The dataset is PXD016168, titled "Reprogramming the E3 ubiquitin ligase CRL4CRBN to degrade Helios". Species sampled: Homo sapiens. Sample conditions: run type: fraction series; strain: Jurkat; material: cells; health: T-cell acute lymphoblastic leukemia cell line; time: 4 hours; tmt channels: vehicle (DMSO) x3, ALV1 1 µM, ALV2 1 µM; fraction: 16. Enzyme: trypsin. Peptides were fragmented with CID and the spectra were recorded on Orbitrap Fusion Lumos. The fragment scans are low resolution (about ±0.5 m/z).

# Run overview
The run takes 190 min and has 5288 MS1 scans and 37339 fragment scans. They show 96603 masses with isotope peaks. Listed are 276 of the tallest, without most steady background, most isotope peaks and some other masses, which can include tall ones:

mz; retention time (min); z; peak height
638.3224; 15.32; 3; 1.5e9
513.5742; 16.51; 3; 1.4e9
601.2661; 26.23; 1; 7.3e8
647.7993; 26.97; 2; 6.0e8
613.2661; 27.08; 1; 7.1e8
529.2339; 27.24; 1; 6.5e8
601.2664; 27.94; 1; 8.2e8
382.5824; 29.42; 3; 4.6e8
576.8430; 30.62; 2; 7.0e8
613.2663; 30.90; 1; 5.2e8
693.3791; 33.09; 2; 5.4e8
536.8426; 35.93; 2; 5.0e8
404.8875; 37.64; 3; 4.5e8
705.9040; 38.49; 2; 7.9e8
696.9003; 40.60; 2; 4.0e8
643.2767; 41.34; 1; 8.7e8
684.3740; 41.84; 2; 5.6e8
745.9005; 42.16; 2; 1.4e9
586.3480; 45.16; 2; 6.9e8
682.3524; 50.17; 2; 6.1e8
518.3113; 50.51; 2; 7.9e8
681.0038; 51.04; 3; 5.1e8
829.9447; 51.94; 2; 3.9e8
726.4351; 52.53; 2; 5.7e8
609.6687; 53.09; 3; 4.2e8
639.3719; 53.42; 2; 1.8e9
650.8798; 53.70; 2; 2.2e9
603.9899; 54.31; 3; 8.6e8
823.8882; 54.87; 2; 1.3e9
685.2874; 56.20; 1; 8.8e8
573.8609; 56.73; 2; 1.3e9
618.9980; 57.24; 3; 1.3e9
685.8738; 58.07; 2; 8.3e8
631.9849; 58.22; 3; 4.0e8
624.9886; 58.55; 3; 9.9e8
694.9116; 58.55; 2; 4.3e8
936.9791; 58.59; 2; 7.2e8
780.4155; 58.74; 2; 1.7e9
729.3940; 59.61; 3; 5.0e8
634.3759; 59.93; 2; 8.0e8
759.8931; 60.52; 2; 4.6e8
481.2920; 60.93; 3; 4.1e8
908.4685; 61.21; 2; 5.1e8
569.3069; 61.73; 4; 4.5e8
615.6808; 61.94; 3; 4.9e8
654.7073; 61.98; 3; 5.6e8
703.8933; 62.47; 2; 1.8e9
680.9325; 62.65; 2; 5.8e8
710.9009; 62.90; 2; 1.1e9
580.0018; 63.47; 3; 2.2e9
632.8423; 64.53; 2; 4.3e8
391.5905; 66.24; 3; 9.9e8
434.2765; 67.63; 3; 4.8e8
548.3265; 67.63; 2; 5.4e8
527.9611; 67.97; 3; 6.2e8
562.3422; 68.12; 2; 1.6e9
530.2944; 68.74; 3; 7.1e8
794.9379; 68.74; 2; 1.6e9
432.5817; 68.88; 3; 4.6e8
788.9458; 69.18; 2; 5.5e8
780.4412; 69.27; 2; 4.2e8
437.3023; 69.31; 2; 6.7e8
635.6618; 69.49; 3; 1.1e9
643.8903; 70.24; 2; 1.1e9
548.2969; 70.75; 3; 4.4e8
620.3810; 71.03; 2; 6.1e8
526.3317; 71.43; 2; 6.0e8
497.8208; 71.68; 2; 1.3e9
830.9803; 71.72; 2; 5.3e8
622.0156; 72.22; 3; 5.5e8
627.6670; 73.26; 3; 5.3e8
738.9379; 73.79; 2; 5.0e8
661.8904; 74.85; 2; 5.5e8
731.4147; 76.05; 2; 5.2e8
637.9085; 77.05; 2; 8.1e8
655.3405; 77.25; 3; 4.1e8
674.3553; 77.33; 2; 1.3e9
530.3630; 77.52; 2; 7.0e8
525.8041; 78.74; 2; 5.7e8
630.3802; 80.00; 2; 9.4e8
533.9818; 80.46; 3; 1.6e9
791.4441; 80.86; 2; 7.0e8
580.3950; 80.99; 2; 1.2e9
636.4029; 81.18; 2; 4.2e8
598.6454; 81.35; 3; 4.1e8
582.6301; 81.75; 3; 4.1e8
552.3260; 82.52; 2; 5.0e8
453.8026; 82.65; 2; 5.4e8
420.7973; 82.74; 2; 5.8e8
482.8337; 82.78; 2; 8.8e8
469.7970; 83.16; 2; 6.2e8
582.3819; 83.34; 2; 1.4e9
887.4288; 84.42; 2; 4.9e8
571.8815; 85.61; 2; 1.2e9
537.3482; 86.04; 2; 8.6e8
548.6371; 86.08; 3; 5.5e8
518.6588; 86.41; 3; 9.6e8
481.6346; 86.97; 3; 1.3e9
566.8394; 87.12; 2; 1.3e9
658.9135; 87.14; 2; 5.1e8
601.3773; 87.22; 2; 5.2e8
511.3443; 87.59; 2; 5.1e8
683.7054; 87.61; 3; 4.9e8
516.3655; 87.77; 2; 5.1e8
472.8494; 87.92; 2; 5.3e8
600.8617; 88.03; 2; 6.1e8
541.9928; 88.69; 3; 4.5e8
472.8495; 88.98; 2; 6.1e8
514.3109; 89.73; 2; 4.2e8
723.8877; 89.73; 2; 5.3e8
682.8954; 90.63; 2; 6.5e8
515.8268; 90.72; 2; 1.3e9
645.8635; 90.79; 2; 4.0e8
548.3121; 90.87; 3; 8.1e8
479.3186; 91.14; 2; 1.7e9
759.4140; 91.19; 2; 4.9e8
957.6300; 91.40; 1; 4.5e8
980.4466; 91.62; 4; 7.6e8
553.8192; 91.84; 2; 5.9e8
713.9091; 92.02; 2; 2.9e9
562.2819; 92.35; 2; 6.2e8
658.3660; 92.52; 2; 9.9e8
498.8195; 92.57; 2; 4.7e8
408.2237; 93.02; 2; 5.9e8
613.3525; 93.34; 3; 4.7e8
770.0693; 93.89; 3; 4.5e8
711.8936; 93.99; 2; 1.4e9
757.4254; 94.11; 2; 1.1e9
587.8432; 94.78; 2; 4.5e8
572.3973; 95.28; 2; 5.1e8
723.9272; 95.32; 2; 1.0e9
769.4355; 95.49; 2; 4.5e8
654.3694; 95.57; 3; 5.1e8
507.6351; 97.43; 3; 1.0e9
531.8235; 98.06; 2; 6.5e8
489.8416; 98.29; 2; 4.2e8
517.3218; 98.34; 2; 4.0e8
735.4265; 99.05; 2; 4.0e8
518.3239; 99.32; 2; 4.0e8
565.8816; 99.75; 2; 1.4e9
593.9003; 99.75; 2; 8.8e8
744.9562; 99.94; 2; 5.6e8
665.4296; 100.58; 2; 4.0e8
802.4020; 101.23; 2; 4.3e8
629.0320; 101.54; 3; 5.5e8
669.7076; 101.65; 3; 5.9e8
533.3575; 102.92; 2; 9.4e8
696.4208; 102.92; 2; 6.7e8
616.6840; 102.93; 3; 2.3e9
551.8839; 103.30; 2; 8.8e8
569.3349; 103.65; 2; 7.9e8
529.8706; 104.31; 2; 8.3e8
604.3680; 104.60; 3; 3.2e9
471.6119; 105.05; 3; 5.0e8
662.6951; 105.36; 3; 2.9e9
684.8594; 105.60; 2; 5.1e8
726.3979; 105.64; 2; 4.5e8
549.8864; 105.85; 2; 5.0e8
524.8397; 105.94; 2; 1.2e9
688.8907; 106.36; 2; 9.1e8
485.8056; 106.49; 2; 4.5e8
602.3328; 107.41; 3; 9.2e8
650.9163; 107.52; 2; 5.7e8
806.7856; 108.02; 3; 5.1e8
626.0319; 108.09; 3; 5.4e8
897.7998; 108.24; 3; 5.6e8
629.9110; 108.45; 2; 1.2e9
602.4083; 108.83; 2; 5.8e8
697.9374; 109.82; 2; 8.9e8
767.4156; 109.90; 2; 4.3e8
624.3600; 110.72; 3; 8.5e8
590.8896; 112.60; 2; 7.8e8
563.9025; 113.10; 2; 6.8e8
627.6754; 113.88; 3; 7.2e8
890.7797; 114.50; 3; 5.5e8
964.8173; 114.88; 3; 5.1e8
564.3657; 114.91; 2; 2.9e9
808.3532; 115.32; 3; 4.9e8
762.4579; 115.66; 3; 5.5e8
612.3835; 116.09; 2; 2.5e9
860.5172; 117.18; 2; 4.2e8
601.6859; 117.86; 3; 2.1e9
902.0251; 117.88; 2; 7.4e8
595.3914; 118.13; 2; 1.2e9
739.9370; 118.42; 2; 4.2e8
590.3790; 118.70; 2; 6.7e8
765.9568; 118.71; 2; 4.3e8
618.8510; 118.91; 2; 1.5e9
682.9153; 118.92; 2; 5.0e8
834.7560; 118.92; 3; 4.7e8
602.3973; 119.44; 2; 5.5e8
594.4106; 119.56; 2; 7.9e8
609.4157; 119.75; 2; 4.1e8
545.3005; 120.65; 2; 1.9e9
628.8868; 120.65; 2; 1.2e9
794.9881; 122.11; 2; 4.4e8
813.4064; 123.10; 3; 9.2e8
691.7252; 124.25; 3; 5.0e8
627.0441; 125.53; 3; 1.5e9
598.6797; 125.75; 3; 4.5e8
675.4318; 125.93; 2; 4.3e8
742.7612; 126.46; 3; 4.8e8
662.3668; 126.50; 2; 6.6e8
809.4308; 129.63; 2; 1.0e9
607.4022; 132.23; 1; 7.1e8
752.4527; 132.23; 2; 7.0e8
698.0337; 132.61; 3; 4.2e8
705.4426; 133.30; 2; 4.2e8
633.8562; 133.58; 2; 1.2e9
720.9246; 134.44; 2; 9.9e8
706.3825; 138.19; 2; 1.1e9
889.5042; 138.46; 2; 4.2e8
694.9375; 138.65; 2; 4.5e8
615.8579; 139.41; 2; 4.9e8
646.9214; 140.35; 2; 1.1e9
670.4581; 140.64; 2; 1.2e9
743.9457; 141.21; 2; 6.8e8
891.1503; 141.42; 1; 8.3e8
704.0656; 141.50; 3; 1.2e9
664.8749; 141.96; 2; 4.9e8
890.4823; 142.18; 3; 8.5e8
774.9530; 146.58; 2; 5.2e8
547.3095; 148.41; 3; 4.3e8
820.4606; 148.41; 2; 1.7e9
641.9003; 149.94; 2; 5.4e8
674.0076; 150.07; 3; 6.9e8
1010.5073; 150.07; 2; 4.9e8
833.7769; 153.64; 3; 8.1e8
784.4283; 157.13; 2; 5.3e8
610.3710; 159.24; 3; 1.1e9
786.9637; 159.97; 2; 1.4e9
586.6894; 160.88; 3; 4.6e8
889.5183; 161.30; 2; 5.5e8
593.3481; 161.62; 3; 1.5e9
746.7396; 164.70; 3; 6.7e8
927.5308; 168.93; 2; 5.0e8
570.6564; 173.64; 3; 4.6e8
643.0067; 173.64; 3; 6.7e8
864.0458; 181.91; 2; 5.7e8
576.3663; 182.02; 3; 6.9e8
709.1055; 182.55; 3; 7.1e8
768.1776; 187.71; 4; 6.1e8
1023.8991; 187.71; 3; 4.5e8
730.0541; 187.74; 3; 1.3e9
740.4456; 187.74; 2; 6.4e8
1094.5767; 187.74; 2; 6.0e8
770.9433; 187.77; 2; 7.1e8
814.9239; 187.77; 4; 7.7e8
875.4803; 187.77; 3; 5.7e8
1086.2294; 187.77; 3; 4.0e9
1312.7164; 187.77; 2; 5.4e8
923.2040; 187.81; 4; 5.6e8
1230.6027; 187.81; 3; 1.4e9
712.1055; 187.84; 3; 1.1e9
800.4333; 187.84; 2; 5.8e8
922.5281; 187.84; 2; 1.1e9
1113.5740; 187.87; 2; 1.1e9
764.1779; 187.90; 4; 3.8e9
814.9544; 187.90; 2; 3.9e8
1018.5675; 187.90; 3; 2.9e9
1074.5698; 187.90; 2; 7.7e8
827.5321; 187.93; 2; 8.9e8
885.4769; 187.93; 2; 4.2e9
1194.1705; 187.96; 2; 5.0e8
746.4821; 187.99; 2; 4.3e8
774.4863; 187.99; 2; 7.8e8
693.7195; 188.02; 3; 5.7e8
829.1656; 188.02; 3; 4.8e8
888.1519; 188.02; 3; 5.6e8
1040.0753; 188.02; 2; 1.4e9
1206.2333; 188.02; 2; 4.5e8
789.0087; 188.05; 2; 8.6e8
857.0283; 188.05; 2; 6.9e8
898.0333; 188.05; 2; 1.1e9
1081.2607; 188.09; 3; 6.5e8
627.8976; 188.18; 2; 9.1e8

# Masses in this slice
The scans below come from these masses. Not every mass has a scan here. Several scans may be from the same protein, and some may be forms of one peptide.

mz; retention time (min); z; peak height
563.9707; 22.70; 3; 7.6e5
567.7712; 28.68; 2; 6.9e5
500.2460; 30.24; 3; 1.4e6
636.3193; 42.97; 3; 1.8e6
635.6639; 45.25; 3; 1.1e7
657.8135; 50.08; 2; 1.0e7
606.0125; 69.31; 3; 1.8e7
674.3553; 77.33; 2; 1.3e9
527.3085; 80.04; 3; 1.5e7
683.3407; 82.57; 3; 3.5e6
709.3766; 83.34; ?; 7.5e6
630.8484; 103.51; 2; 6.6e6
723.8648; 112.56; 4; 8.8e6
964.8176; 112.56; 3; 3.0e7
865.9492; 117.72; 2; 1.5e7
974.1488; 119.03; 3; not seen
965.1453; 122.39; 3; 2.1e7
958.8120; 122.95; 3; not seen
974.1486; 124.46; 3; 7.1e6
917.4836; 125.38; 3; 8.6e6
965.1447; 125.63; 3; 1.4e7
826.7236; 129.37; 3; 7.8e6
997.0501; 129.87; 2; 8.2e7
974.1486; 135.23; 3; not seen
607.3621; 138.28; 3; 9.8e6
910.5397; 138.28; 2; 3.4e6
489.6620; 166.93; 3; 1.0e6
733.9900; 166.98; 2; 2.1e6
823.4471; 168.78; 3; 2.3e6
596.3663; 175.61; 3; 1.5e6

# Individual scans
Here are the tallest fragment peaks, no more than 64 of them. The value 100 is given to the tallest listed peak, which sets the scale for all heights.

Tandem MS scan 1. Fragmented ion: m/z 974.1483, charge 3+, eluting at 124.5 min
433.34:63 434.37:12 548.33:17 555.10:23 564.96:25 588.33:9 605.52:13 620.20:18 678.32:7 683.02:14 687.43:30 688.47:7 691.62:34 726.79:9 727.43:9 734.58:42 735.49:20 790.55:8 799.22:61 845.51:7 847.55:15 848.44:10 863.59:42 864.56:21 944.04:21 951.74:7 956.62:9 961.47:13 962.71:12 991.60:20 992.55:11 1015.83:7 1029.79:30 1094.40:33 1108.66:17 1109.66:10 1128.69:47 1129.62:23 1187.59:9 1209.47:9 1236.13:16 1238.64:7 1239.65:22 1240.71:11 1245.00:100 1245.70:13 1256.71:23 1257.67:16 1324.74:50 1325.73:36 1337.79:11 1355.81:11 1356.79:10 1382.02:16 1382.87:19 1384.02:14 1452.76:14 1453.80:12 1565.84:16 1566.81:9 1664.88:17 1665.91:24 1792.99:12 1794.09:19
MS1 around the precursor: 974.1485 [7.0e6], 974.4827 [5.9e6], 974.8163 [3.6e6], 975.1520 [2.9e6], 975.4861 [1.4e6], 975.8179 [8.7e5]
Leading candidate: [+229.1629]-T[+27.9949]QTVC[+57.0215]NFTDGALVQHQEWDGK[+229.1629]
Posterior probability: 0.45
Other contenders: [+229.1629]-TQT[+27.9949]VC[+57.0215]NFTDGALVQHQEWDGK[+229.1629] (0.45)
From: Fatty acid-binding protein 5 (FABP5, Q01469) (or a close relative)
Peak labels (best match): 433.34 = y2; 434.37 = y2+i; 548.33 = y3; 564.96 = y7^2; 588.33 = b3; 678.32 = y9^2; 687.43 = b4; 688.47 = b4+i; 691.62 = b10^2; 734.58 = y4; 735.49 = y4+i; 799.22 = y12^2; 845.51 = y5-H2O; 847.55 = b5; 848.44 = b5+i; 863.59 = y5; 864.56 = y5+i; 956.62 = b15-H2O^2; 961.47 = b6; 991.60 = y6; 992.55 = y6+i; 1029.79 = b16^2; 1094.40 = b17^2; 1108.66 = b7; 1109.66 = b7+i; 1128.69 = y7; 1129.62 = y7+i; 1238.64 = y8-H2O; 1239.65 = y8-NH3; 1240.71 = y8-NH3+i; 1245.00 = b19^2; 1256.71 = y8; 1257.67 = y8+i; 1324.74 = b9; 1325.73 = b9+i; 1337.79 = y9-H2O; 1355.81 = y9; 1356.79 = y9+i; 1452.76 = b11; 1453.80 = b11+i; 1565.84 = b12; 1566.81 = b12+i; 1664.88 = b13; 1792.99 = b14

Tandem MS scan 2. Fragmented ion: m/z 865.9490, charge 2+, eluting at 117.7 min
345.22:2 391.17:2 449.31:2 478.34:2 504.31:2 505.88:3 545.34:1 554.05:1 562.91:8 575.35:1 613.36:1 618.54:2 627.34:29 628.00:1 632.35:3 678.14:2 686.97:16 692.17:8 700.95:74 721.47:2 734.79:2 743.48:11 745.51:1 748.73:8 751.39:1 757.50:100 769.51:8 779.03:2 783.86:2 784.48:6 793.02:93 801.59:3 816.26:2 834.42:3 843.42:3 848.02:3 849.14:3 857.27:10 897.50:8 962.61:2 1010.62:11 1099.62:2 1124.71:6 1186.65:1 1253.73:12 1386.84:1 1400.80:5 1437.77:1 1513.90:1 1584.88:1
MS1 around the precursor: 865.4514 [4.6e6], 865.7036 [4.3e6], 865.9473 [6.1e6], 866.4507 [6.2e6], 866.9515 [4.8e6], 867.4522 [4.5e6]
Leading candidate: [+229.1629]-DLSSHQLNEFLAQ
Posterior probability: 0.99
Other contenders: none
From: Leukotriene A-4 hydrolase (LTA4H, P09960)
Peak labels: 449.31 = b6^2; 478.34 = y4; 505.88 = b7^2; 545.34 = b3; 562.91 = b8^2; 627.34 = b9^2; 632.35 = b4; 692.17 = b10-H2O^2; 700.95 = b10^2; 757.50 = b11^2; 769.51 = b5; 793.02 = b12^2; 834.42 = y7; 857.27 = p-H2O^2; 897.50 = b6; 1010.62 = b7; 1124.71 = b8; 1253.73 = b9; 1400.80 = b10; 1513.90 = b11; 1584.88 = b12

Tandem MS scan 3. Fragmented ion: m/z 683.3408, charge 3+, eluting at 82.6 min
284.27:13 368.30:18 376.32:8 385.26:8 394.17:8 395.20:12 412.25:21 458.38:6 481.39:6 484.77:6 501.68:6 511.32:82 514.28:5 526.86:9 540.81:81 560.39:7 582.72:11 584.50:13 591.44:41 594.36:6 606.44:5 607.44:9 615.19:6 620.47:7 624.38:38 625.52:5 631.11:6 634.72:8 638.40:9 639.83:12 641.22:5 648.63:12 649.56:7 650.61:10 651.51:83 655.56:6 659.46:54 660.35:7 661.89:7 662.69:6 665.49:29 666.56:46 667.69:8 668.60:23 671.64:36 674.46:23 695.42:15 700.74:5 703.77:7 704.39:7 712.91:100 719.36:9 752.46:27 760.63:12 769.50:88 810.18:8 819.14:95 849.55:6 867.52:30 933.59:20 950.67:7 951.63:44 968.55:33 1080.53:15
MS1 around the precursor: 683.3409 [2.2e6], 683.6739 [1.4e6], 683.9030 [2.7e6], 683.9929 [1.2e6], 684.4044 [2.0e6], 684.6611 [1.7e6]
Leading candidate: [+229.1629]-TQTVC[+57.0215]NFTDGALVQHQ
Posterior probability: 0.99
Other contenders: none
From: Fatty acid-binding protein 5 (FABP5, Q01469) (or a close relative)
Peak labels: 284.27 = y2; 394.17 = y3-H2O; 395.20 = y3-NH3; 412.25 = y3; 484.77 = y9^2; 511.32 = y4; 540.81 = b7^2; 560.39 = b3; 591.44 = b8^2; 624.38 = y5; 625.52 = y5+i; 639.83 = b9-H2O^2; 659.46 = b4; 660.35 = b4+i; 668.60 = b10-H2O^2; 695.42 = y6; 712.91 = b11^2; 752.46 = y7; 760.63 = b12-H2O^2; 769.50 = b12^2; 810.18 = b13-H2O^2; 819.14 = b13^2; 867.52 = y8; 933.59 = b6; 951.63 = b15^2; 968.55 = y9; 1080.53 = b7

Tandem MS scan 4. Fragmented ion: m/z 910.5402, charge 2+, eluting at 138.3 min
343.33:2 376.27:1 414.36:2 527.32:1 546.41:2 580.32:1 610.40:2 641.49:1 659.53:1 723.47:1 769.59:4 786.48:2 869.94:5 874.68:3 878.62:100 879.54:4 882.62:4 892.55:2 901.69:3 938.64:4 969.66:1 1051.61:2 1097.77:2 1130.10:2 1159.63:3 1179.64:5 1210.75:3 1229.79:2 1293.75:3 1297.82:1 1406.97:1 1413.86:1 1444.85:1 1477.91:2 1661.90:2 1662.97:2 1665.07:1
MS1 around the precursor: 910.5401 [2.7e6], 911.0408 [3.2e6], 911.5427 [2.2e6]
Leading candidate: [+229.1629]-LALNQISQISM[+15.9949]K[+229.1629]
Posterior probability: 0.99
Other contenders: none
From: Ribosome-recycling factor, mitochondrial (MRRF, Q96E11)
Peak labels: 343.33 = b1; 414.36 = b2; 610.40 = y3; 641.49 = b4; 723.47 = y4; 769.59 = b5; 882.62 = b6; 901.69 = p-H2O^2; 938.64 = y6; 969.66 = b7; 1051.61 = y7; 1097.77 = b8; 1179.64 = y8; 1210.75 = b9; 1293.75 = y9; 1297.82 = b10; 1444.85 = b11; 1477.91 = y11

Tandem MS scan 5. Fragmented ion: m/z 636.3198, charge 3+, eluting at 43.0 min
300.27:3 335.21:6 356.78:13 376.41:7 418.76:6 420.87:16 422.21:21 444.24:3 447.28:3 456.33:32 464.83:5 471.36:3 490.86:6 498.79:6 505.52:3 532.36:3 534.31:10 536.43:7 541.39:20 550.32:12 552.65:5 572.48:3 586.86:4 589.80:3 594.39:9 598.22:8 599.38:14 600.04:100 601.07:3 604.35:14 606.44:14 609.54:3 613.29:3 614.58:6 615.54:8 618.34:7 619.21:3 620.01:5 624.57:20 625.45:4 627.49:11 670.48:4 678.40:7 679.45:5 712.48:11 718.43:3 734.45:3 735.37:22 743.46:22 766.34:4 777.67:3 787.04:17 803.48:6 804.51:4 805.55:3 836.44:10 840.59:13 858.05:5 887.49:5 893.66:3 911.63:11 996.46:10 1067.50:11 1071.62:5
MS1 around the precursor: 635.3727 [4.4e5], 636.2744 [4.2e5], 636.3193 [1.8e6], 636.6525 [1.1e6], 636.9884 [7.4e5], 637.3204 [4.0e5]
Leading candidate: [+229.1629]-LQQLQAC[+57.0215]TGQQSC[+57.0215]R
Posterior probability: 0.99
Other contenders: none
From: Protein HEXIM2 (HEXIM2, Q96MH2)
Peak labels: 335.21 = y2; 356.78 = b4^2; 418.76 = y7^2; 420.87 = b5^2; 422.21 = y3; 456.33 = b6^2; 471.36 = b2; 498.79 = y8^2; 532.36 = y4-H2O; 534.31 = y9^2; 536.43 = b7^2; 550.32 = y4; 586.86 = b8^2; 598.22 = y10^2; 599.38 = b3; 606.44 = b9-H2O^2; 615.54 = b9^2; 678.40 = y5; 712.48 = b4; 735.37 = y6; 743.46 = b11^2; 787.04 = b12^2; 836.44 = y7; 840.59 = b5; 893.66 = b6-H2O; 911.63 = b6; 996.46 = y8; 1067.50 = y9; 1071.62 = b7

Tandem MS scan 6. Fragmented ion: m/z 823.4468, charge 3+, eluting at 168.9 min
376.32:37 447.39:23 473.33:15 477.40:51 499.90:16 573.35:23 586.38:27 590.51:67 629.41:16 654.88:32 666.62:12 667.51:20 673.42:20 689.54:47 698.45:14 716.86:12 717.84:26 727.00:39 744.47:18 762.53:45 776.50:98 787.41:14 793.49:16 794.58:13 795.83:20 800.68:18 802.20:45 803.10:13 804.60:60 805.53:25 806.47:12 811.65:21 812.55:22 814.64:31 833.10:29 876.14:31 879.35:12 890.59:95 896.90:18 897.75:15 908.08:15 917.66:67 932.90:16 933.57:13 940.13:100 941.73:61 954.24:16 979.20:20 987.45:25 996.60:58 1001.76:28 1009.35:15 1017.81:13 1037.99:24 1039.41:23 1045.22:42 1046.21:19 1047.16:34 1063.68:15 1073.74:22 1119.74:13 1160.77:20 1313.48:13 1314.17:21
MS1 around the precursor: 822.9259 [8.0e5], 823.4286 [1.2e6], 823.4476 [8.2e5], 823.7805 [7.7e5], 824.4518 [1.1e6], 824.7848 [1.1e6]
Leading candidate: [+229.1629]-LQDQHM[+15.9949]FYSGVIDVITK[+229.1629]
Posterior probability: 0.99
Other contenders: none
From: Solute carrier family 25 member 32 (SLC25A32, Q9H2D1)
Peak labels: 376.32 = y1; 477.40 = y2; 499.90 = b6^2; 573.35 = b7^2 or y3-NH3; 586.38 = b3; 590.51 = y3; 654.88 = b8^2; 689.54 = y4; 698.45 = b9^2; 727.00 = b10^2; 776.50 = b11^2; 800.68 = y12-H2O^2; 804.60 = y5; 805.53 = y5+i; 833.10 = b12^2; 890.59 = b13^2; 917.66 = y6; 940.13 = b14^2; 996.60 = b15^2; 1047.16 = b16^2; 1063.68 = y16^2; 1073.74 = y8; 1160.77 = y9

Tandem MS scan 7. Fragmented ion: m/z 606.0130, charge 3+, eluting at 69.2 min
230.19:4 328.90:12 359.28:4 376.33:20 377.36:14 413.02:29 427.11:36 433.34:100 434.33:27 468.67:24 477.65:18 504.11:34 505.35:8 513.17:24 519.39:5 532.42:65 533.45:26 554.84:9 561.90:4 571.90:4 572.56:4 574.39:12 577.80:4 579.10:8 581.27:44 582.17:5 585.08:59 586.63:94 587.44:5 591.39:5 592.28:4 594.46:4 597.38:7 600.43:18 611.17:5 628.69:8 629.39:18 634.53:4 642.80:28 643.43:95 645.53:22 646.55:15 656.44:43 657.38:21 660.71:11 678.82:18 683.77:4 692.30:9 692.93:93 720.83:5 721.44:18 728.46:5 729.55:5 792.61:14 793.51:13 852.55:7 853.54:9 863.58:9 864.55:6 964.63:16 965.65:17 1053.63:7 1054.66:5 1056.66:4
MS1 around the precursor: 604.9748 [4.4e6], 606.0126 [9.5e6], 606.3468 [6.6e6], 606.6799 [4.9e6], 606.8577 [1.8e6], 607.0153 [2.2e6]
Leading candidate: [+229.1629]-ASMHPVTAM[+15.9949]LVGK[+229.1629]
Posterior probability: 0.99
Other contenders: none
From: Leukotriene A-4 hydrolase (LTA4H, P09960)
Peak labels: 328.90 = b4^2; 359.28 = y1-NH3; 376.33 = y1; 427.11 = b6^2; 433.34 = y2; 434.33 = y2+i; 504.11 = b8-H2O^2; 513.17 = b8^2; 519.39 = b3; 532.42 = y3; 533.45 = y3+i; 571.90 = y9-H2O^2; 581.27 = y9^2; 586.63 = b9^2; 600.43 = p-H2O^3; 642.80 = b10^2; 645.53 = y4; 656.44 = b4; 657.38 = b4+i; 692.30 = b11^2; 720.83 = b12^2; 792.61 = y5; 852.55 = b6; 863.58 = y6; 864.55 = y6+i; 964.63 = y7

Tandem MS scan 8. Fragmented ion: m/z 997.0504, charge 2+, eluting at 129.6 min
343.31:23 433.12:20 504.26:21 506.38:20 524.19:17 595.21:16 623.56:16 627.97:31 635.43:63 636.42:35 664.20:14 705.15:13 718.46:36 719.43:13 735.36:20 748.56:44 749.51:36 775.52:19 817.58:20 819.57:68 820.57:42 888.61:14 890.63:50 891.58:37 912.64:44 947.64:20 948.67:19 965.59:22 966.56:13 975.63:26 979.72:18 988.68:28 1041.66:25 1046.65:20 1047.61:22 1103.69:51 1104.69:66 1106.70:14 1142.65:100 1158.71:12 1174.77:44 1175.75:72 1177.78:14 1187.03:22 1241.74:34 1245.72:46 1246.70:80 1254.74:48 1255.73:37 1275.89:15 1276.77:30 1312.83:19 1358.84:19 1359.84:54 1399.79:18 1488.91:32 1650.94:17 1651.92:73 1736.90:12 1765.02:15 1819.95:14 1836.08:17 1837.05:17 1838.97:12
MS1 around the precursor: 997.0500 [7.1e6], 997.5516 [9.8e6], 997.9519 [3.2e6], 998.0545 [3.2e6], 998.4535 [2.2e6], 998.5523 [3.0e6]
Leading candidate: [+229.1629]-IYELAAGGTAVGTGLNTR
Posterior probability: 0.99
Other contenders: none
From: Fumarate hydratase, mitochondrial (FH, P07954)
Peak labels: 343.31 = b1; 506.38 = b2; 524.19 = y11^2; 623.56 = y14^2; 635.43 = b3; 636.42 = b3+i; 718.46 = y7; 719.43 = y7+i; 748.56 = b4; 817.58 = y8; 819.57 = b5; 820.57 = b5+i; 888.61 = y9; 890.63 = b6; 947.64 = b7; 1046.65 = y11; 1103.69 = y12; 1158.71 = b10-H2O; 1174.77 = y13; 1245.72 = y14; 1275.89 = b11; 1358.84 = y15; 1650.94 = y17

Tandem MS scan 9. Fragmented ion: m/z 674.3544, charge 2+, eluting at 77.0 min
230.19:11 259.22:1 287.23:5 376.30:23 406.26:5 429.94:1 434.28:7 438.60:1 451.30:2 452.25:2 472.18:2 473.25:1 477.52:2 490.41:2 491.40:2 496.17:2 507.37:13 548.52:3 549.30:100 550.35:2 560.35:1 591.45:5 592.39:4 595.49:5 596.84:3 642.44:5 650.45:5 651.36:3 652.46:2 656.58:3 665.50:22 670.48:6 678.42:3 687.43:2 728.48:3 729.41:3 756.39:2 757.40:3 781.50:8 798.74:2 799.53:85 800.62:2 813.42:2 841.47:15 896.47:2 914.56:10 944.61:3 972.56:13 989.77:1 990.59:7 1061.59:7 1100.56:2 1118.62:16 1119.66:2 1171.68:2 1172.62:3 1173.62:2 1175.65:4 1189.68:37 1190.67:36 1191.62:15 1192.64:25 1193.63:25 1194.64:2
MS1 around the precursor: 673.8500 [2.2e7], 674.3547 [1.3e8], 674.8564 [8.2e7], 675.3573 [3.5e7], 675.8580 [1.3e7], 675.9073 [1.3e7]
Leading candidate: [+229.1629]-GFDEYMK[+229.1629]
Posterior probability: 0.99
Other contenders: none
From: Fatty acid-binding protein 5 (FABP5, Q01469)
Peak labels: 259.22 = a1; 287.23 = b1; 376.30 = y1; 406.26 = a2; 434.28 = b2; 490.41 = y2-NH3; 507.37 = y2; 549.30 = b3; 550.35 = b3+i; 650.45 = a4; 665.50 = p-H2O^2; 670.48 = y3; 678.42 = b4; 781.50 = y4-H2O; 799.53 = y4; 800.62 = y4+i; 813.42 = a5; 841.47 = b5; 896.47 = y5-H2O; 914.56 = y5; 972.56 = b6; 1061.59 = y6

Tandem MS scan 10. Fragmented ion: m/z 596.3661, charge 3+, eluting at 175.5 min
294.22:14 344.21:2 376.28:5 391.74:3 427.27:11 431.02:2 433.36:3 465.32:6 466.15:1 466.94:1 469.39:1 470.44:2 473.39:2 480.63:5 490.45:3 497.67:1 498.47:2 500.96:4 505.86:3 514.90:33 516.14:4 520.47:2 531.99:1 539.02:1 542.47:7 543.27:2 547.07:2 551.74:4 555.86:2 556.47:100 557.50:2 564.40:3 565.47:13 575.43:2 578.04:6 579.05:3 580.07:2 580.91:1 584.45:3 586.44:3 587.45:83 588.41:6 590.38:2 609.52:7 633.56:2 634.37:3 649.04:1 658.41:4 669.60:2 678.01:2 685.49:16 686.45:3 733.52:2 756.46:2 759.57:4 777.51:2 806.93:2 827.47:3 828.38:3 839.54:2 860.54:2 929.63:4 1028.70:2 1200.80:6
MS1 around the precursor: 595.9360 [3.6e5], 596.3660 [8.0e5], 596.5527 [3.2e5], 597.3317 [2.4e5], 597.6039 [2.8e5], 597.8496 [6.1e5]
Leading candidate: [+229.1629]-ALTGLPFVTAPNK[+229.1629]
Posterior probability: 0.99
Other contenders: none
From: Fumarate hydratase, mitochondrial (FH, P07954)
Peak labels: 294.22 = y3^2; 376.28 = y1; 465.32 = b7^2; 473.39 = y2-NH3; 490.45 = y2; 505.86 = b8-H2O^2; 514.90 = b8^2; 556.47 = b9-H2O^2; 565.47 = b9^2; 587.45 = y3; 588.41 = y3+i; 658.41 = y4; 685.49 = b5; 686.45 = b5+i; 759.57 = y5; 929.63 = b7; 1028.70 = b8; 1200.80 = b10

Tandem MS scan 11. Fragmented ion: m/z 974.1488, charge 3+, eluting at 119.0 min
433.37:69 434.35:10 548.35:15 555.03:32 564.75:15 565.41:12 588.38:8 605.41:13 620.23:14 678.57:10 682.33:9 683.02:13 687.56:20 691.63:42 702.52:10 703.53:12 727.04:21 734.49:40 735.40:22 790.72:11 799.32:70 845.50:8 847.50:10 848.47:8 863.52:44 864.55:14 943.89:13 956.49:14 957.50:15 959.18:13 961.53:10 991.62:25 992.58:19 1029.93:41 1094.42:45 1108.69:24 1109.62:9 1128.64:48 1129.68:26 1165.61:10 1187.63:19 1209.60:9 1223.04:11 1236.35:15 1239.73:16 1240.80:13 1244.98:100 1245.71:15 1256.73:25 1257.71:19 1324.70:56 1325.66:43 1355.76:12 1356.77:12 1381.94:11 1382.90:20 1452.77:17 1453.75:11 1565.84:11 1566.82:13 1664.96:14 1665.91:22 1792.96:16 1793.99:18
Leading candidate: [+229.1629]-TQT[+27.9949]VC[+57.0215]NFTDGALVQHQEWDGK[+229.1629]
Posterior probability: 0.45
Other contenders: [+229.1629]-T[+27.9949]QTVC[+57.0215]NFTDGALVQHQEWDGK[+229.1629] (0.45)
From: Fatty acid-binding protein 5 (FABP5, Q01469) (or a close relative)
Peak labels (best match): 433.37 = y2; 434.35 = y2+i; 548.35 = y3; 555.03 = b7^2; 588.38 = b3; 605.41 = b8^2 or y14^3; 678.57 = y9^2; 687.56 = b4; 691.63 = b10^2; 727.04 = b11^2; 734.49 = y4; 735.40 = y4+i; 799.32 = y12^2; 845.50 = y5-H2O; 847.50 = b5; 863.52 = y5; 864.55 = y5+i; 961.53 = b6; 991.62 = y6; 992.58 = y6+i; 1029.93 = b16^2; 1094.42 = b17^2; 1108.69 = b7 or y17-H2O^2; 1128.64 = y7; 1129.68 = y7+i; 1209.60 = b8; 1239.73 = y8-NH3; 1240.80 = y8-NH3+i; 1244.98 = b19^2; 1256.73 = y8; 1257.71 = y8+i; 1324.70 = b9; 1325.66 = b9+i; 1355.76 = y9; 1356.77 = y9+i; 1452.77 = b11; 1453.75 = b11+i; 1565.84 = b12; 1566.82 = b12+i; 1664.96 = b13; 1792.96 = b14; 1793.99 = b14+i

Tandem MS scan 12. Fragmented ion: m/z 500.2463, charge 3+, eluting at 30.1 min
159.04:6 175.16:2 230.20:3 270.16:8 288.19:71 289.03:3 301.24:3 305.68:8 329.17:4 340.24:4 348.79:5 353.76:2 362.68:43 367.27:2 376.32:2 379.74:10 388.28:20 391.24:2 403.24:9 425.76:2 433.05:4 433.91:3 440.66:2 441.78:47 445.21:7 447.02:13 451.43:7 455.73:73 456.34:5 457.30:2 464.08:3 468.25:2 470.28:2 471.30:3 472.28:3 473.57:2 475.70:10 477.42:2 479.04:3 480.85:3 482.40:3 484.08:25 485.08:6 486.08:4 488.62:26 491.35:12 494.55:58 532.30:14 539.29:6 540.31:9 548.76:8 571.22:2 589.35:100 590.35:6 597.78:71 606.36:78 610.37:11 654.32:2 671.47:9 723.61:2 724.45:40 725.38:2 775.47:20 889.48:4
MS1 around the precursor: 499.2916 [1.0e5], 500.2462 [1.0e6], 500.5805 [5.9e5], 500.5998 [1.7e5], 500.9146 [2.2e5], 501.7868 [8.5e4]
Leading candidate: [+229.1629]-HGDANWGEDLR
Posterior probability: 0.99
Other contenders: none
From: SUN domain-containing protein 2 (SUN2, Q9UH99)
Peak labels: 159.04 = immonium W; 175.16 = y1; 270.16 = b3^2 or y2-H2O; 288.19 = y2; 305.68 = b4^2; 353.76 = b5-H2O^2; 362.68 = b5^2; 367.27 = b1; 388.28 = y6^2; 403.24 = y3; 445.21 = y7^2; 447.02 = b6-H2O^2; 455.73 = b6^2; 475.70 = b7-H2O^2 or b7-NH3^2; 480.85 = y8^2; 484.08 = b7^2; 494.55 = p-H2O^3; 532.30 = y4; 539.29 = b3; 548.76 = b8^2; 589.35 = y5; 590.35 = y5+i; 606.36 = b9^2; 610.37 = b4; 724.45 = b5; 725.38 = b5+i; 775.47 = y6; 889.48 = y7

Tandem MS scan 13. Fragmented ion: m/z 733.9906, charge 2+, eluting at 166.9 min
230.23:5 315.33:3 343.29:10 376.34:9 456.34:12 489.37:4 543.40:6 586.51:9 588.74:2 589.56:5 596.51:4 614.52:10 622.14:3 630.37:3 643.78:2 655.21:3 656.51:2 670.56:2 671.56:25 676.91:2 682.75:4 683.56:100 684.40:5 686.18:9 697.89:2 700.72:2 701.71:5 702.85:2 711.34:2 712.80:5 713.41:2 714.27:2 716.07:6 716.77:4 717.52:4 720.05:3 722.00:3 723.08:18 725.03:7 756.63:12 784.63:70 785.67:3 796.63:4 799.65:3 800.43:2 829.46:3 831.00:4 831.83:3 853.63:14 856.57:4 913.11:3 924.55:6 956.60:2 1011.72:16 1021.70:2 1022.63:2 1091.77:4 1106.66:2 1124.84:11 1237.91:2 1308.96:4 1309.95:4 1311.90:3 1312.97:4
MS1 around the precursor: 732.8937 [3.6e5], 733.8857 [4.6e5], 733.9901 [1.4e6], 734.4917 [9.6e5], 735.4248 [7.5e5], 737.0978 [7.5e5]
Leading candidate: [+229.1629]-LISAGLPPLK[+229.1629]
Posterior probability: 0.99
Other contenders: none
From: ATP-dependent RNA helicase DHX15 (DHX15, O43143)
Peak labels: 315.33 = a1; 343.29 = b1; 376.34 = y1; 456.34 = b2; 489.37 = y2; 543.40 = b3; 586.51 = y3; 596.51 = b4-H2O; 614.52 = b4; 671.56 = b5; 683.56 = y4; 684.40 = y4+i; 725.03 = p-H2O^2; 756.63 = a6; 784.63 = b6; 785.67 = b6+i; 796.63 = y5; 853.63 = y6; 1011.72 = y8; 1091.77 = b9; 1124.84 = y9

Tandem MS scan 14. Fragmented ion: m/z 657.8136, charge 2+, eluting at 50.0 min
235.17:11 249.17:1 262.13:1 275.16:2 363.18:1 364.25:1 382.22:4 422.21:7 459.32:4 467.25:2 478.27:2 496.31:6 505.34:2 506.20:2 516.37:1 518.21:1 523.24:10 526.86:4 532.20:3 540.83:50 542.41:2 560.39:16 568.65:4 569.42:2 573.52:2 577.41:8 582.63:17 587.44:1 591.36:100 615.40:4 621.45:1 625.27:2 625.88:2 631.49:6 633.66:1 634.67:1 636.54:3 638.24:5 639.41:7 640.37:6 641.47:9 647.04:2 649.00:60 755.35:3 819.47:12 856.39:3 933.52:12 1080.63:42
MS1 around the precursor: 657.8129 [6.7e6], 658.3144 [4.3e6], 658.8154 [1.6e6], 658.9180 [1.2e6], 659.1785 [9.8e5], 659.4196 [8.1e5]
Against scan 3, this peptide measures about 733.39 Da lighter. The peaks in common include that scan's b3, b6 and b7. Shifted by that mass: scan 3's y9 to 235.17 (y2 here).
Leading candidate: [+229.1629]-TQTVC[+57.0215]NFTD
Posterior probability: 0.99
Other contenders: none
From: Fatty acid-binding protein 5 (FABP5, Q01469) (or a close relative)
Peak labels: 235.17 = y2; 382.22 = y3; 459.32 = b2; 478.27 = y4-H2O; 496.31 = y4; 542.41 = b3-H2O; 560.39 = b3; 631.49 = a4; 638.24 = y5-H2O; 641.47 = b4-H2O; 649.00 = p-H2O^2; 755.35 = y6; 819.47 = b5; 856.39 = y7; 933.52 = b6; 1080.63 = b7

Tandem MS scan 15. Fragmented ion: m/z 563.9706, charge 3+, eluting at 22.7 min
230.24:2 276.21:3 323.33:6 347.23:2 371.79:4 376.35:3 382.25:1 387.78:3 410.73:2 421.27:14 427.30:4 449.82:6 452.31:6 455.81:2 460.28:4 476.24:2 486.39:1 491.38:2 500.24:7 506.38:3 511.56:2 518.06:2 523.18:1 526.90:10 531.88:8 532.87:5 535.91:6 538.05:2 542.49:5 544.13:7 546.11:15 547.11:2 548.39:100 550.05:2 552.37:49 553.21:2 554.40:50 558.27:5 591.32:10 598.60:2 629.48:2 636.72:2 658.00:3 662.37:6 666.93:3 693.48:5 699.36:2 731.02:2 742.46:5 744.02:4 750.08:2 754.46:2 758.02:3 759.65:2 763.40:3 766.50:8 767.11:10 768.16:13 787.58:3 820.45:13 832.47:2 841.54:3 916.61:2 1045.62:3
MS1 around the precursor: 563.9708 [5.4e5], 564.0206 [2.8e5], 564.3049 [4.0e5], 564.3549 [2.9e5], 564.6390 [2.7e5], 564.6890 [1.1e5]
Leading candidate: none found

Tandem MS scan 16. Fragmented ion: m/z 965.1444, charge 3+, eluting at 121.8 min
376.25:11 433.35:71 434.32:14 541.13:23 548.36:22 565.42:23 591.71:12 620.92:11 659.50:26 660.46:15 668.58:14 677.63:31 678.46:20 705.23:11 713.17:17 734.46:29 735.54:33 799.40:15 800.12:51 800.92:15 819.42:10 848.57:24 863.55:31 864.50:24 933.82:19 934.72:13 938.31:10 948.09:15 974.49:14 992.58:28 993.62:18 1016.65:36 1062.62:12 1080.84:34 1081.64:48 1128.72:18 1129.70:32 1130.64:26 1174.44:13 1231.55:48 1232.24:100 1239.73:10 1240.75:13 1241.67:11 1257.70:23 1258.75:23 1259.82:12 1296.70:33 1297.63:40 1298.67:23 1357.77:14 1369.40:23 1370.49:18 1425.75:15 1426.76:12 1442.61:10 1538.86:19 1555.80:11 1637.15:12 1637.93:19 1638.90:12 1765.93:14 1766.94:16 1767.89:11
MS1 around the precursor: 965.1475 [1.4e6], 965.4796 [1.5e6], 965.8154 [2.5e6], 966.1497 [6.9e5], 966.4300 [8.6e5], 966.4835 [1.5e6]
Leading candidate: [+229.1629]-TQTVC[+57.0215]N[+0.9840]FTDGALVQHQEWDGK[+229.1629]
Posterior probability: 0.40
Other contenders: [+229.1629]-TQTVC[+57.0215]NFTDGALVQHQ[+0.9840]EWDGK[+229.1629] (0.35); [+229.1629]-TQ[+0.9840]TVC[+57.0215]NFTDGALVQHQEWDGK[+229.1629] (0.20)
From: Fatty acid-binding protein 5 (FABP5, Q01469) (or a close relative)
Peak labels (best match): 376.25 = y1; 433.35 = y2; 434.32 = y2+i; 548.36 = y3; 659.50 = b4; 660.46 = b4+i; 677.63 = b10^2; 734.46 = y4; 799.40 = y12^2; 819.42 = b5 or b13^2; 863.55 = y5; 974.49 = y6-NH3; 1080.84 = b17^2; 1081.64 = b7; 1128.72 = y7; 1231.55 = b19^2; 1239.73 = y8-NH3; 1297.63 = b9; 1298.67 = b9+i; 1425.75 = b11; 1426.76 = b11+i; 1538.86 = b12; 1637.93 = b13; 1638.90 = b13+i; 1765.93 = b14; 1766.94 = b14+i

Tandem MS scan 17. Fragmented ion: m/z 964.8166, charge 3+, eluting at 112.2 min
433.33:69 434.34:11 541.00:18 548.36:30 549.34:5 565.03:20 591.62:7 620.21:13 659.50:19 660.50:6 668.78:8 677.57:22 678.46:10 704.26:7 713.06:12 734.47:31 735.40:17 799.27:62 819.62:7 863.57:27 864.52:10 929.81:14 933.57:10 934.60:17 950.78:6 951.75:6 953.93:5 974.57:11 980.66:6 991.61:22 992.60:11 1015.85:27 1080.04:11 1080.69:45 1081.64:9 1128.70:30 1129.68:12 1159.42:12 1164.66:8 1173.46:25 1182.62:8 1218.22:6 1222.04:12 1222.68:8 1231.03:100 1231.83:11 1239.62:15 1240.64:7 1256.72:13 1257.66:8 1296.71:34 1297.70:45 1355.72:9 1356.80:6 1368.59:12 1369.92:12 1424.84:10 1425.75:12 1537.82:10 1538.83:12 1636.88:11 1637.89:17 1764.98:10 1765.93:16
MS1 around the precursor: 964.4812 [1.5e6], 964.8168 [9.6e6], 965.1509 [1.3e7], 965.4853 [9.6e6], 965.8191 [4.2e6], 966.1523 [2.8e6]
Compared with scan 3, the neutral mass is about 844.43 Da heavier. The peaks in common include that scan's b4, b6, b7^2, b8^2, b11^2 and b15^2. Shifted by that mass: scan 3's y2 to 1128.70 (y7 here), y3 to 1256.72 (y8 here), y4 to 1355.72 (y9 here).
Leading candidate: [+229.1629]-TQTVC[+57.0215]NFTDGALVQHQEWDGK[+229.1629]
Posterior probability: 0.99
Other contenders: none
From: Fatty acid-binding protein 5 (FABP5, Q01469) (or a close relative)
Peak labels: 433.33 = y2; 434.34 = y2+i; 541.00 = b7^2; 548.36 = y3; 549.34 = y3+i; 565.03 = y7^2; 591.62 = b8^2; 659.50 = b4; 660.50 = b4+i; 677.57 = b10^2; 713.06 = b11^2; 734.47 = y4; 735.40 = y4+i; 799.27 = y12^2; 819.62 = b5; 863.57 = y5; 864.52 = y5+i; 933.57 = b6; 951.75 = b15^2; 974.57 = y6-NH3; 980.66 = y15^2; 991.61 = y6; 992.60 = y6+i; 1015.85 = b16^2; 1080.04 = b17^2; 1128.70 = y7; 1129.68 = y7+i; 1173.46 = b18^2; 1231.03 = b19^2; 1239.62 = y8-NH3; 1240.64 = y8-NH3+i; 1256.72 = y8; 1257.66 = y8+i; 1296.71 = b9; 1355.72 = y9; 1356.80 = y9+i; 1424.84 = b11; 1537.82 = b12; 1538.83 = b12+i; 1636.88 = b13; 1764.98 = b14

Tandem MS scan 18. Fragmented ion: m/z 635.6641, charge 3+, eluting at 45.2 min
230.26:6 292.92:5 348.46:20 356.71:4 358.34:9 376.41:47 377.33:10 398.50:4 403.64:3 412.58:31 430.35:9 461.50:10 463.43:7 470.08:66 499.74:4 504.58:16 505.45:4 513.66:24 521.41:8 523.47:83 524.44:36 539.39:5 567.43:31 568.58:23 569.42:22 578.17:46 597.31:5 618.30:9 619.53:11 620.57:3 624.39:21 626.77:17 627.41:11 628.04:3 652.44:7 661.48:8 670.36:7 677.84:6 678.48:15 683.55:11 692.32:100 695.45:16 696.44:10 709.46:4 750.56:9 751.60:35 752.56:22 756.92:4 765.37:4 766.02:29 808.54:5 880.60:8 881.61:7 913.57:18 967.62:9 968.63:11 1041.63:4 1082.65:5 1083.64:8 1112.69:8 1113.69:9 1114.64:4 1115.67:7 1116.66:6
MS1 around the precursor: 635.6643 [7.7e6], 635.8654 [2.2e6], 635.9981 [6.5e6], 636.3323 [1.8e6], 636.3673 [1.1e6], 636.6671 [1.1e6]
Leading candidate: [+229.1629]-AEHQQDSEDLFK[+229.1629]
Posterior probability: 0.99
Other contenders: none
From: SUN domain-containing protein 2 (SUN2, Q9UH99)
Peak labels: 348.46 = b4^2; 358.34 = y1-H2O; 376.41 = y1; 377.33 = y1+i; 412.58 = b5^2; 430.35 = b2; 470.08 = b6^2; 504.58 = b7-H2O^2; 513.66 = b7^2; 523.47 = y2; 524.44 = y2+i; 539.39 = a3; 567.43 = b3; 578.17 = b8^2; 619.53 = y3-NH3; 620.57 = y3-NH3+i; 678.48 = b4-NH3; 692.32 = b10^2; 695.45 = b4; 751.60 = y4; 752.56 = y4+i; 765.37 = b11^2; 880.60 = y5; 967.62 = y6; 1082.65 = y7

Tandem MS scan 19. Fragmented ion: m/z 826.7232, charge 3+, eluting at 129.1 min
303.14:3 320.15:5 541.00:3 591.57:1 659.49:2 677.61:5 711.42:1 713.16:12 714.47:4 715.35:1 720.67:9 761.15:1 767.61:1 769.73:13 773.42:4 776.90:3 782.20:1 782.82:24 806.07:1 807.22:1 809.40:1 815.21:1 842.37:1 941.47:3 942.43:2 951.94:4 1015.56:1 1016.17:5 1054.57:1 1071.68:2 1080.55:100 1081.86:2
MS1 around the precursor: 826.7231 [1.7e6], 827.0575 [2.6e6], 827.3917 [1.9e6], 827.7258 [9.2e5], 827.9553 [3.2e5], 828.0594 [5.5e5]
Compared with scan 17, the neutral mass is about 414.28 Da lighter. The peaks in common include scan 17's b4, b7^2, b10^2 and b11^2. Shifted by that mass, divided by the ion's charge: that scan's y4 to 320.15 (y2 here), y7 to 714.47 (y5 here), y9 to 941.47 (y7 here), y15^2 to 773.42 (y13^2 here).
Leading candidate: [+229.1629]-TQTVC[+57.0215]NFTDGALVQHQEWD
Posterior probability: 0.99
Other contenders: none
From: Fatty acid-binding protein 5 (FABP5, Q01469) (or a close relative)
Peak labels: 320.15 = y2; 541.00 = b7^2; 659.49 = b4; 677.61 = b10^2; 713.16 = b11^2; 714.47 = y5; 715.35 = y5+i; 769.73 = b12^2; 773.42 = y13^2; 941.47 = y7; 942.43 = y7+i; 1054.57 = y8; 1080.55 = b7

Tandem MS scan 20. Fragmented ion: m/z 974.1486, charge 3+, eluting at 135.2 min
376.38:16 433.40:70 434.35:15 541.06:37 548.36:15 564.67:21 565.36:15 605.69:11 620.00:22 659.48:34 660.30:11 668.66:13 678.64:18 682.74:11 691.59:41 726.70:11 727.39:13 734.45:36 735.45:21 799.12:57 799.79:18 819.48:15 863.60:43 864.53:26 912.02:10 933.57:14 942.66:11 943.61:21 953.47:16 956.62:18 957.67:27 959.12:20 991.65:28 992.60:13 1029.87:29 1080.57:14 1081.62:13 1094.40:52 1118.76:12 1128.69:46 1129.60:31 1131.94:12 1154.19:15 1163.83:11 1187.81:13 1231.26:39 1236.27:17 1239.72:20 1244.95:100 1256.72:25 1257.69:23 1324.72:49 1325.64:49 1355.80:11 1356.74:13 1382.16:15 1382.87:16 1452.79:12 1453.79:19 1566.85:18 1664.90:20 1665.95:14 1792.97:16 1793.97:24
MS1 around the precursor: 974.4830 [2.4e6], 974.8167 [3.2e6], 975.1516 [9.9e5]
Relative to scan 17, the neutral mass is about 28.00 Da heavier. Recurring here: that scan's y3, y4, y5, y6, y7, y8, y9 and y12^2. Moved by the same mass, divided by the ion's charge: that scan's b9 to 1324.72, b10^2 to 691.59, b11 to 1452.79, b13 to 1664.90, b14 to 1792.97.
Leading candidate: [+229.1629]-TQTVC[+57.0215]NFT[+27.9949]DGALVQHQEWDGK[+229.1629]
Posterior probability: 0.85
Other contenders: none
From: Fatty acid-binding protein 5 (FABP5, Q01469) (or a close relative)
Peak labels: 376.38 = y1; 433.40 = y2; 434.35 = y2+i; 541.06 = b7^2; 548.36 = y3; 659.48 = b4; 660.30 = b4+i; 678.64 = y9^2; 691.59 = b10^2; 734.45 = y4; 735.45 = y4+i; 799.12 = y12^2; 819.48 = b5; 863.60 = y5; 864.53 = y5+i; 912.02 = y14-H2O^2; 933.57 = b6; 956.62 = b15-H2O^2; 991.65 = y6; 992.60 = y6+i; 1029.87 = b16^2; 1080.57 = b7; 1094.40 = b17^2; 1128.69 = y7; 1129.60 = y7+i; 1131.94 = y17^2; 1239.72 = y8-NH3; 1244.95 = b19^2; 1256.72 = y8; 1257.69 = y8+i; 1324.72 = b9; 1325.64 = b9+i; 1355.80 = y9; 1452.79 = b11; 1664.90 = b13; 1665.95 = b13+i; 1792.97 = b14

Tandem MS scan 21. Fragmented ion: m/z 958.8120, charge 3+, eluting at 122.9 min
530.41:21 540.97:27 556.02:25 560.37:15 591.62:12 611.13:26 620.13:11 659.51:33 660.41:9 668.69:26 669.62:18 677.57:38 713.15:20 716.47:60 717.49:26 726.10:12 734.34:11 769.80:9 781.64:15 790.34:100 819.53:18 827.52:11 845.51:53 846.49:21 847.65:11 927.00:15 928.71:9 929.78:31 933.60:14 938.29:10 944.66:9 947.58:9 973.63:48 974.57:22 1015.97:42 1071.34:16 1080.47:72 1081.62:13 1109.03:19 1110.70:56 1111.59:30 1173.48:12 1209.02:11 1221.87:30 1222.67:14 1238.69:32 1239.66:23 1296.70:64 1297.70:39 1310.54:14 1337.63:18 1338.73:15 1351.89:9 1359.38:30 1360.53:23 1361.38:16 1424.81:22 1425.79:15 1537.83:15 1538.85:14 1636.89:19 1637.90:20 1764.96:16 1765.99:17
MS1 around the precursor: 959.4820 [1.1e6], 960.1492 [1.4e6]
Against scan 17, this peptide measures about 18.01 Da lighter. Recurring here: that scan's b10^2, b11, b11^2, b12, b13, b14, b16^2 and b18^2. Moved by the same mass, divided by the ion's charge: scan 17's b19^2 to 1221.87, y3 to 530.41, y4 to 716.47, y5 to 845.51, y6 to 973.63.
Leading candidate: [+229.1629]-TQTVC[+57.0215]NFTDGALVQHQEWD[-18.0106]GK[+229.1629]
Posterior probability: 0.80
Other contenders: [+229.1629]-TQTVC[+57.0215]NFTDGALVQHQE[-18.0106]WDGK[+229.1629] (0.10)
From: Fatty acid-binding protein 5 (FABP5, Q01469) (or a close relative)
Peak labels (best match): 530.41 = y3; 556.02 = y7^2; 560.37 = b3; 620.13 = y8^2; 659.51 = b4; 660.41 = b4+i; 677.57 = b10^2; 713.15 = b11^2; 716.47 = y4; 717.49 = y4+i; 726.10 = y10^2; 769.80 = b12^2; 790.34 = y12^2; 819.53 = b5; 827.52 = y5-H2O; 845.51 = y5; 846.49 = y5+i; 933.60 = b6; 973.63 = y6; 974.57 = y6+i; 1015.97 = b16^2; 1071.34 = b17-H2O^2; 1080.47 = b17^2 or b7; 1110.70 = y7; 1111.59 = y7+i; 1173.48 = b18^2; 1209.02 = y19^2; 1221.87 = b19^2; 1238.69 = y8; 1239.66 = y8+i; 1296.70 = b9; 1297.70 = b9+i; 1337.63 = y9; 1338.73 = y9+i; 1424.81 = b11; 1425.79 = b11+i; 1537.83 = b12; 1538.85 = b12+i; 1636.89 = b13; 1637.90 = b13+i; 1764.96 = b14; 1765.99 = b14+i

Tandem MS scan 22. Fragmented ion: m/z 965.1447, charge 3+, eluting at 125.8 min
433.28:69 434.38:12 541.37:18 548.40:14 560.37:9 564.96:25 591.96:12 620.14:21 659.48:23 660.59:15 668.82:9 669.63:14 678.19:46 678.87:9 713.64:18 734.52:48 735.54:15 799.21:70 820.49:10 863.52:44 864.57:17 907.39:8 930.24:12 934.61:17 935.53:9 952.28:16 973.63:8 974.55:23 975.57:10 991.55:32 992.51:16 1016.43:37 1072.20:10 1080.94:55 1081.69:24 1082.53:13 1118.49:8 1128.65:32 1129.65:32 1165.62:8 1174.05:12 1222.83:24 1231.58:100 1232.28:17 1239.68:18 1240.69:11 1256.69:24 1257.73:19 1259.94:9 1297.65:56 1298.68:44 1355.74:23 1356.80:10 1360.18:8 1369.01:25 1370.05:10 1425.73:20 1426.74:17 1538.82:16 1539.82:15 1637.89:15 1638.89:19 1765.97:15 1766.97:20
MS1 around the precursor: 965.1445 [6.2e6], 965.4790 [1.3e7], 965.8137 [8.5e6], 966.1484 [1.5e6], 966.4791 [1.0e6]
Compared with scan 17, the neutral mass is about 0.98 Da heavier. Recurring here: that scan's y4, y5, y6, y7, y7^2, y8, y9 and y12^2.
Leading candidate: [+229.1629]-TQTVC[+57.0215]N[+0.9840]FTDGALVQHQEWDGK[+229.1629]
Posterior probability: 0.80
Other contenders: [+229.1629]-TQ[+0.9840]TVC[+57.0215]NFTDGALVQHQEWDGK[+229.1629] (0.15)
From: Fatty acid-binding protein 5 (FABP5, Q01469) (or a close relative)
Peak labels (best match): 433.28 = y2; 434.38 = y2+i; 548.40 = y3; 560.37 = b3; 564.96 = y7^2; 591.96 = b8^2; 659.48 = b4; 678.19 = b10^2; 713.64 = b11^2; 734.52 = y4; 735.54 = y4+i; 799.21 = y12^2; 863.52 = y5; 864.57 = y5+i; 907.39 = y14^2; 934.61 = b6; 935.53 = b6+i; 952.28 = b15^2; 973.63 = y6-H2O; 974.55 = y6-NH3; 975.57 = y6-NH3+i; 991.55 = y6; 992.51 = y6+i; 1016.43 = b16^2; 1080.94 = b17^2; 1081.69 = b7; 1082.53 = b7+i; 1118.49 = y17^2; 1128.65 = y7; 1165.62 = b8-NH3; 1174.05 = b18^2; 1239.68 = y8-NH3; 1240.69 = y8-NH3+i; 1256.69 = y8; 1257.73 = y8+i; 1259.94 = b20^2; 1297.65 = b9; 1298.68 = b9+i; 1355.74 = y9; 1356.80 = y9+i; 1425.73 = b11; 1426.74 = b11+i; 1538.82 = b12; 1637.89 = b13; 1638.89 = b13+i; 1765.97 = b14; 1766.97 = b14+i

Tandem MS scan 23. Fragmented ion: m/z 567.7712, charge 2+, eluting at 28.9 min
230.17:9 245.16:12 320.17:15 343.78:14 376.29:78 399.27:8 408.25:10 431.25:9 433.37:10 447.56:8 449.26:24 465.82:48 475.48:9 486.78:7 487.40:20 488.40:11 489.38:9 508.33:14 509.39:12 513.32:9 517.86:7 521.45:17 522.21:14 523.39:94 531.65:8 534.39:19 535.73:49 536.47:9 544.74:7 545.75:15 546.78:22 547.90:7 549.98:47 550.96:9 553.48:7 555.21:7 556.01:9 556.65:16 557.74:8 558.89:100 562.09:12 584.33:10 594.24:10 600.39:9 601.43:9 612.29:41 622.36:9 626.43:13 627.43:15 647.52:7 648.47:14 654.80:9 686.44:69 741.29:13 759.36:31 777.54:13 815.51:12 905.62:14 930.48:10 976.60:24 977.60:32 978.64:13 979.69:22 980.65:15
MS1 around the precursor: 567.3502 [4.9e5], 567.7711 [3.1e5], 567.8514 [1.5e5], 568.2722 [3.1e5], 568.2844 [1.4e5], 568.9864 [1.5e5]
Leading candidate: GFDEYM[+15.9949]K[+229.1629]
Posterior probability: 0.98
Other contenders: none
From: Fatty acid-binding protein 5 (FABP5, Q01469)
Peak labels: 320.17 = b3; 376.29 = y1; 408.25 = y4^2; 431.25 = b4-H2O; 449.26 = b4; 465.82 = y5^2; 523.39 = y2; 558.89 = p-H2O^2; 584.33 = a5; 594.24 = b5-H2O; 612.29 = b5; 686.44 = y3; 741.29 = b6-H2O; 759.36 = b6; 815.51 = y4; 930.48 = y5

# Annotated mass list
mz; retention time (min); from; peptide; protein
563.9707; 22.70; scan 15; unknown; -
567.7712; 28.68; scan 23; GFDEYM[+15.9949]K[+229.1629]; FABP5
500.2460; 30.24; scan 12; [+229.1629]-HGDANWGEDLR; SUN2
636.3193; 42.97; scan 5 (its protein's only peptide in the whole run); [+229.1629]-LQQLQAC[+57.0215]TGQQSC[+57.0215]R; HEXIM2 (rests on one peptide)
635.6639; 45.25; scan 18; [+229.1629]-AEHQQDSEDLFK[+229.1629]; SUN2
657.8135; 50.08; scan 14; [+229.1629]-TQTVC[+57.0215]NFTD; FABP5 (or a close relative)
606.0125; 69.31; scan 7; [+229.1629]-ASMHPVTAM[+15.9949]LVGK[+229.1629]; LTA4H
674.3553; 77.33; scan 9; [+229.1629]-GFDEYMK[+229.1629]; FABP5
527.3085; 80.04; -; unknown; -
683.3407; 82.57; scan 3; [+229.1629]-TQTVC[+57.0215]NFTDGALVQHQ; FABP5 (or a close relative)
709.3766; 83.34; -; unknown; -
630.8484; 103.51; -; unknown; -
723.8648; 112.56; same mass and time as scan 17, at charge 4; [+229.1629]-TQTVC[+57.0215]NFTDGALVQHQEWDGK[+229.1629]; FABP5 (or a close relative)
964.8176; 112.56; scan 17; [+229.1629]-TQTVC[+57.0215]NFTDGALVQHQEWDGK[+229.1629]; FABP5 (or a close relative)
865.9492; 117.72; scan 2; [+229.1629]-DLSSHQLNEFLAQ; LTA4H
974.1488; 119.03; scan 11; [+229.1629]-TQT[+27.9949]VC[+57.0215]NFTDGALVQHQEWDGK[+229.1629] (site uncertain); FABP5 (or a close relative)
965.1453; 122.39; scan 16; [+229.1629]-TQTVC[+57.0215]N[+0.9840]FTDGALVQHQEWDGK[+229.1629] (site uncertain); FABP5 (or a close relative)
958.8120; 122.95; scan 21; [+229.1629]-TQTVC[+57.0215]NFTDGALVQHQEWD[-18.0106]GK[+229.1629] (site uncertain); FABP5 (or a close relative)
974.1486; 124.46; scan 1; [+229.1629]-T[+27.9949]QTVC[+57.0215]NFTDGALVQHQEWDGK[+229.1629] (site uncertain); FABP5 (or a close relative)
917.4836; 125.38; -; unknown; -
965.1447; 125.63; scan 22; [+229.1629]-TQTVC[+57.0215]N[+0.9840]FTDGALVQHQEWDGK[+229.1629] (site uncertain); FABP5 (or a close relative)
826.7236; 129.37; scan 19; [+229.1629]-TQTVC[+57.0215]NFTDGALVQHQEWD; FABP5 (or a close relative)
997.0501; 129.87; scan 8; [+229.1629]-IYELAAGGTAVGTGLNTR; FH
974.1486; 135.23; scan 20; [+229.1629]-TQTVC[+57.0215]NFT[+27.9949]DGALVQHQEWDGK[+229.1629]; FABP5 (or a close relative)
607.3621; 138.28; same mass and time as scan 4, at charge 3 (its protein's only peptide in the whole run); [+229.1629]-LALNQISQISM[+15.9949]K[+229.1629]; MRRF (rests on one peptide)
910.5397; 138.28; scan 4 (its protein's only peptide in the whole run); [+229.1629]-LALNQISQISM[+15.9949]K[+229.1629]; MRRF (rests on one peptide)
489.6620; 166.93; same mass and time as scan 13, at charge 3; [+229.1629]-LISAGLPPLK[+229.1629]; DHX15
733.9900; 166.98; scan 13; [+229.1629]-LISAGLPPLK[+229.1629]; DHX15
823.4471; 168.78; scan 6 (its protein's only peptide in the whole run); [+229.1629]-LQDQHM[+15.9949]FYSGVIDVITK[+229.1629]; SLC25A32 (rests on one peptide)
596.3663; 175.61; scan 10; [+229.1629]-ALTGLPFVTAPNK[+229.1629]; FH

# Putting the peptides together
- Scans 1, 3, 9, 11, 14, 16, 17, 19, 20, 21, 22 and 23: 5 peptides of Fatty acid-binding protein 5 (FABP5, Q01469). These scans cover residues 18-24 and 83-103 of its 135 residues. 4 of the peptides could also come from a close relative.
- Scans 2 and 7: 2 peptides of Leukotriene A-4 hydrolase (LTA4H, P09960). These scans cover residues 494-506 and 594-606 of its 611 residues.
- Scans 8 and 10: 2 peptides of Fumarate hydratase, mitochondrial (FH, P07954). These scans cover residues 269-286 and 299-311 of its 510 residues.
- Scans 12 and 18: 2 peptides of SUN domain-containing protein 2 (SUN2, Q9UH99). These scans cover residues 90-100 and 364-375 of its 717 residues.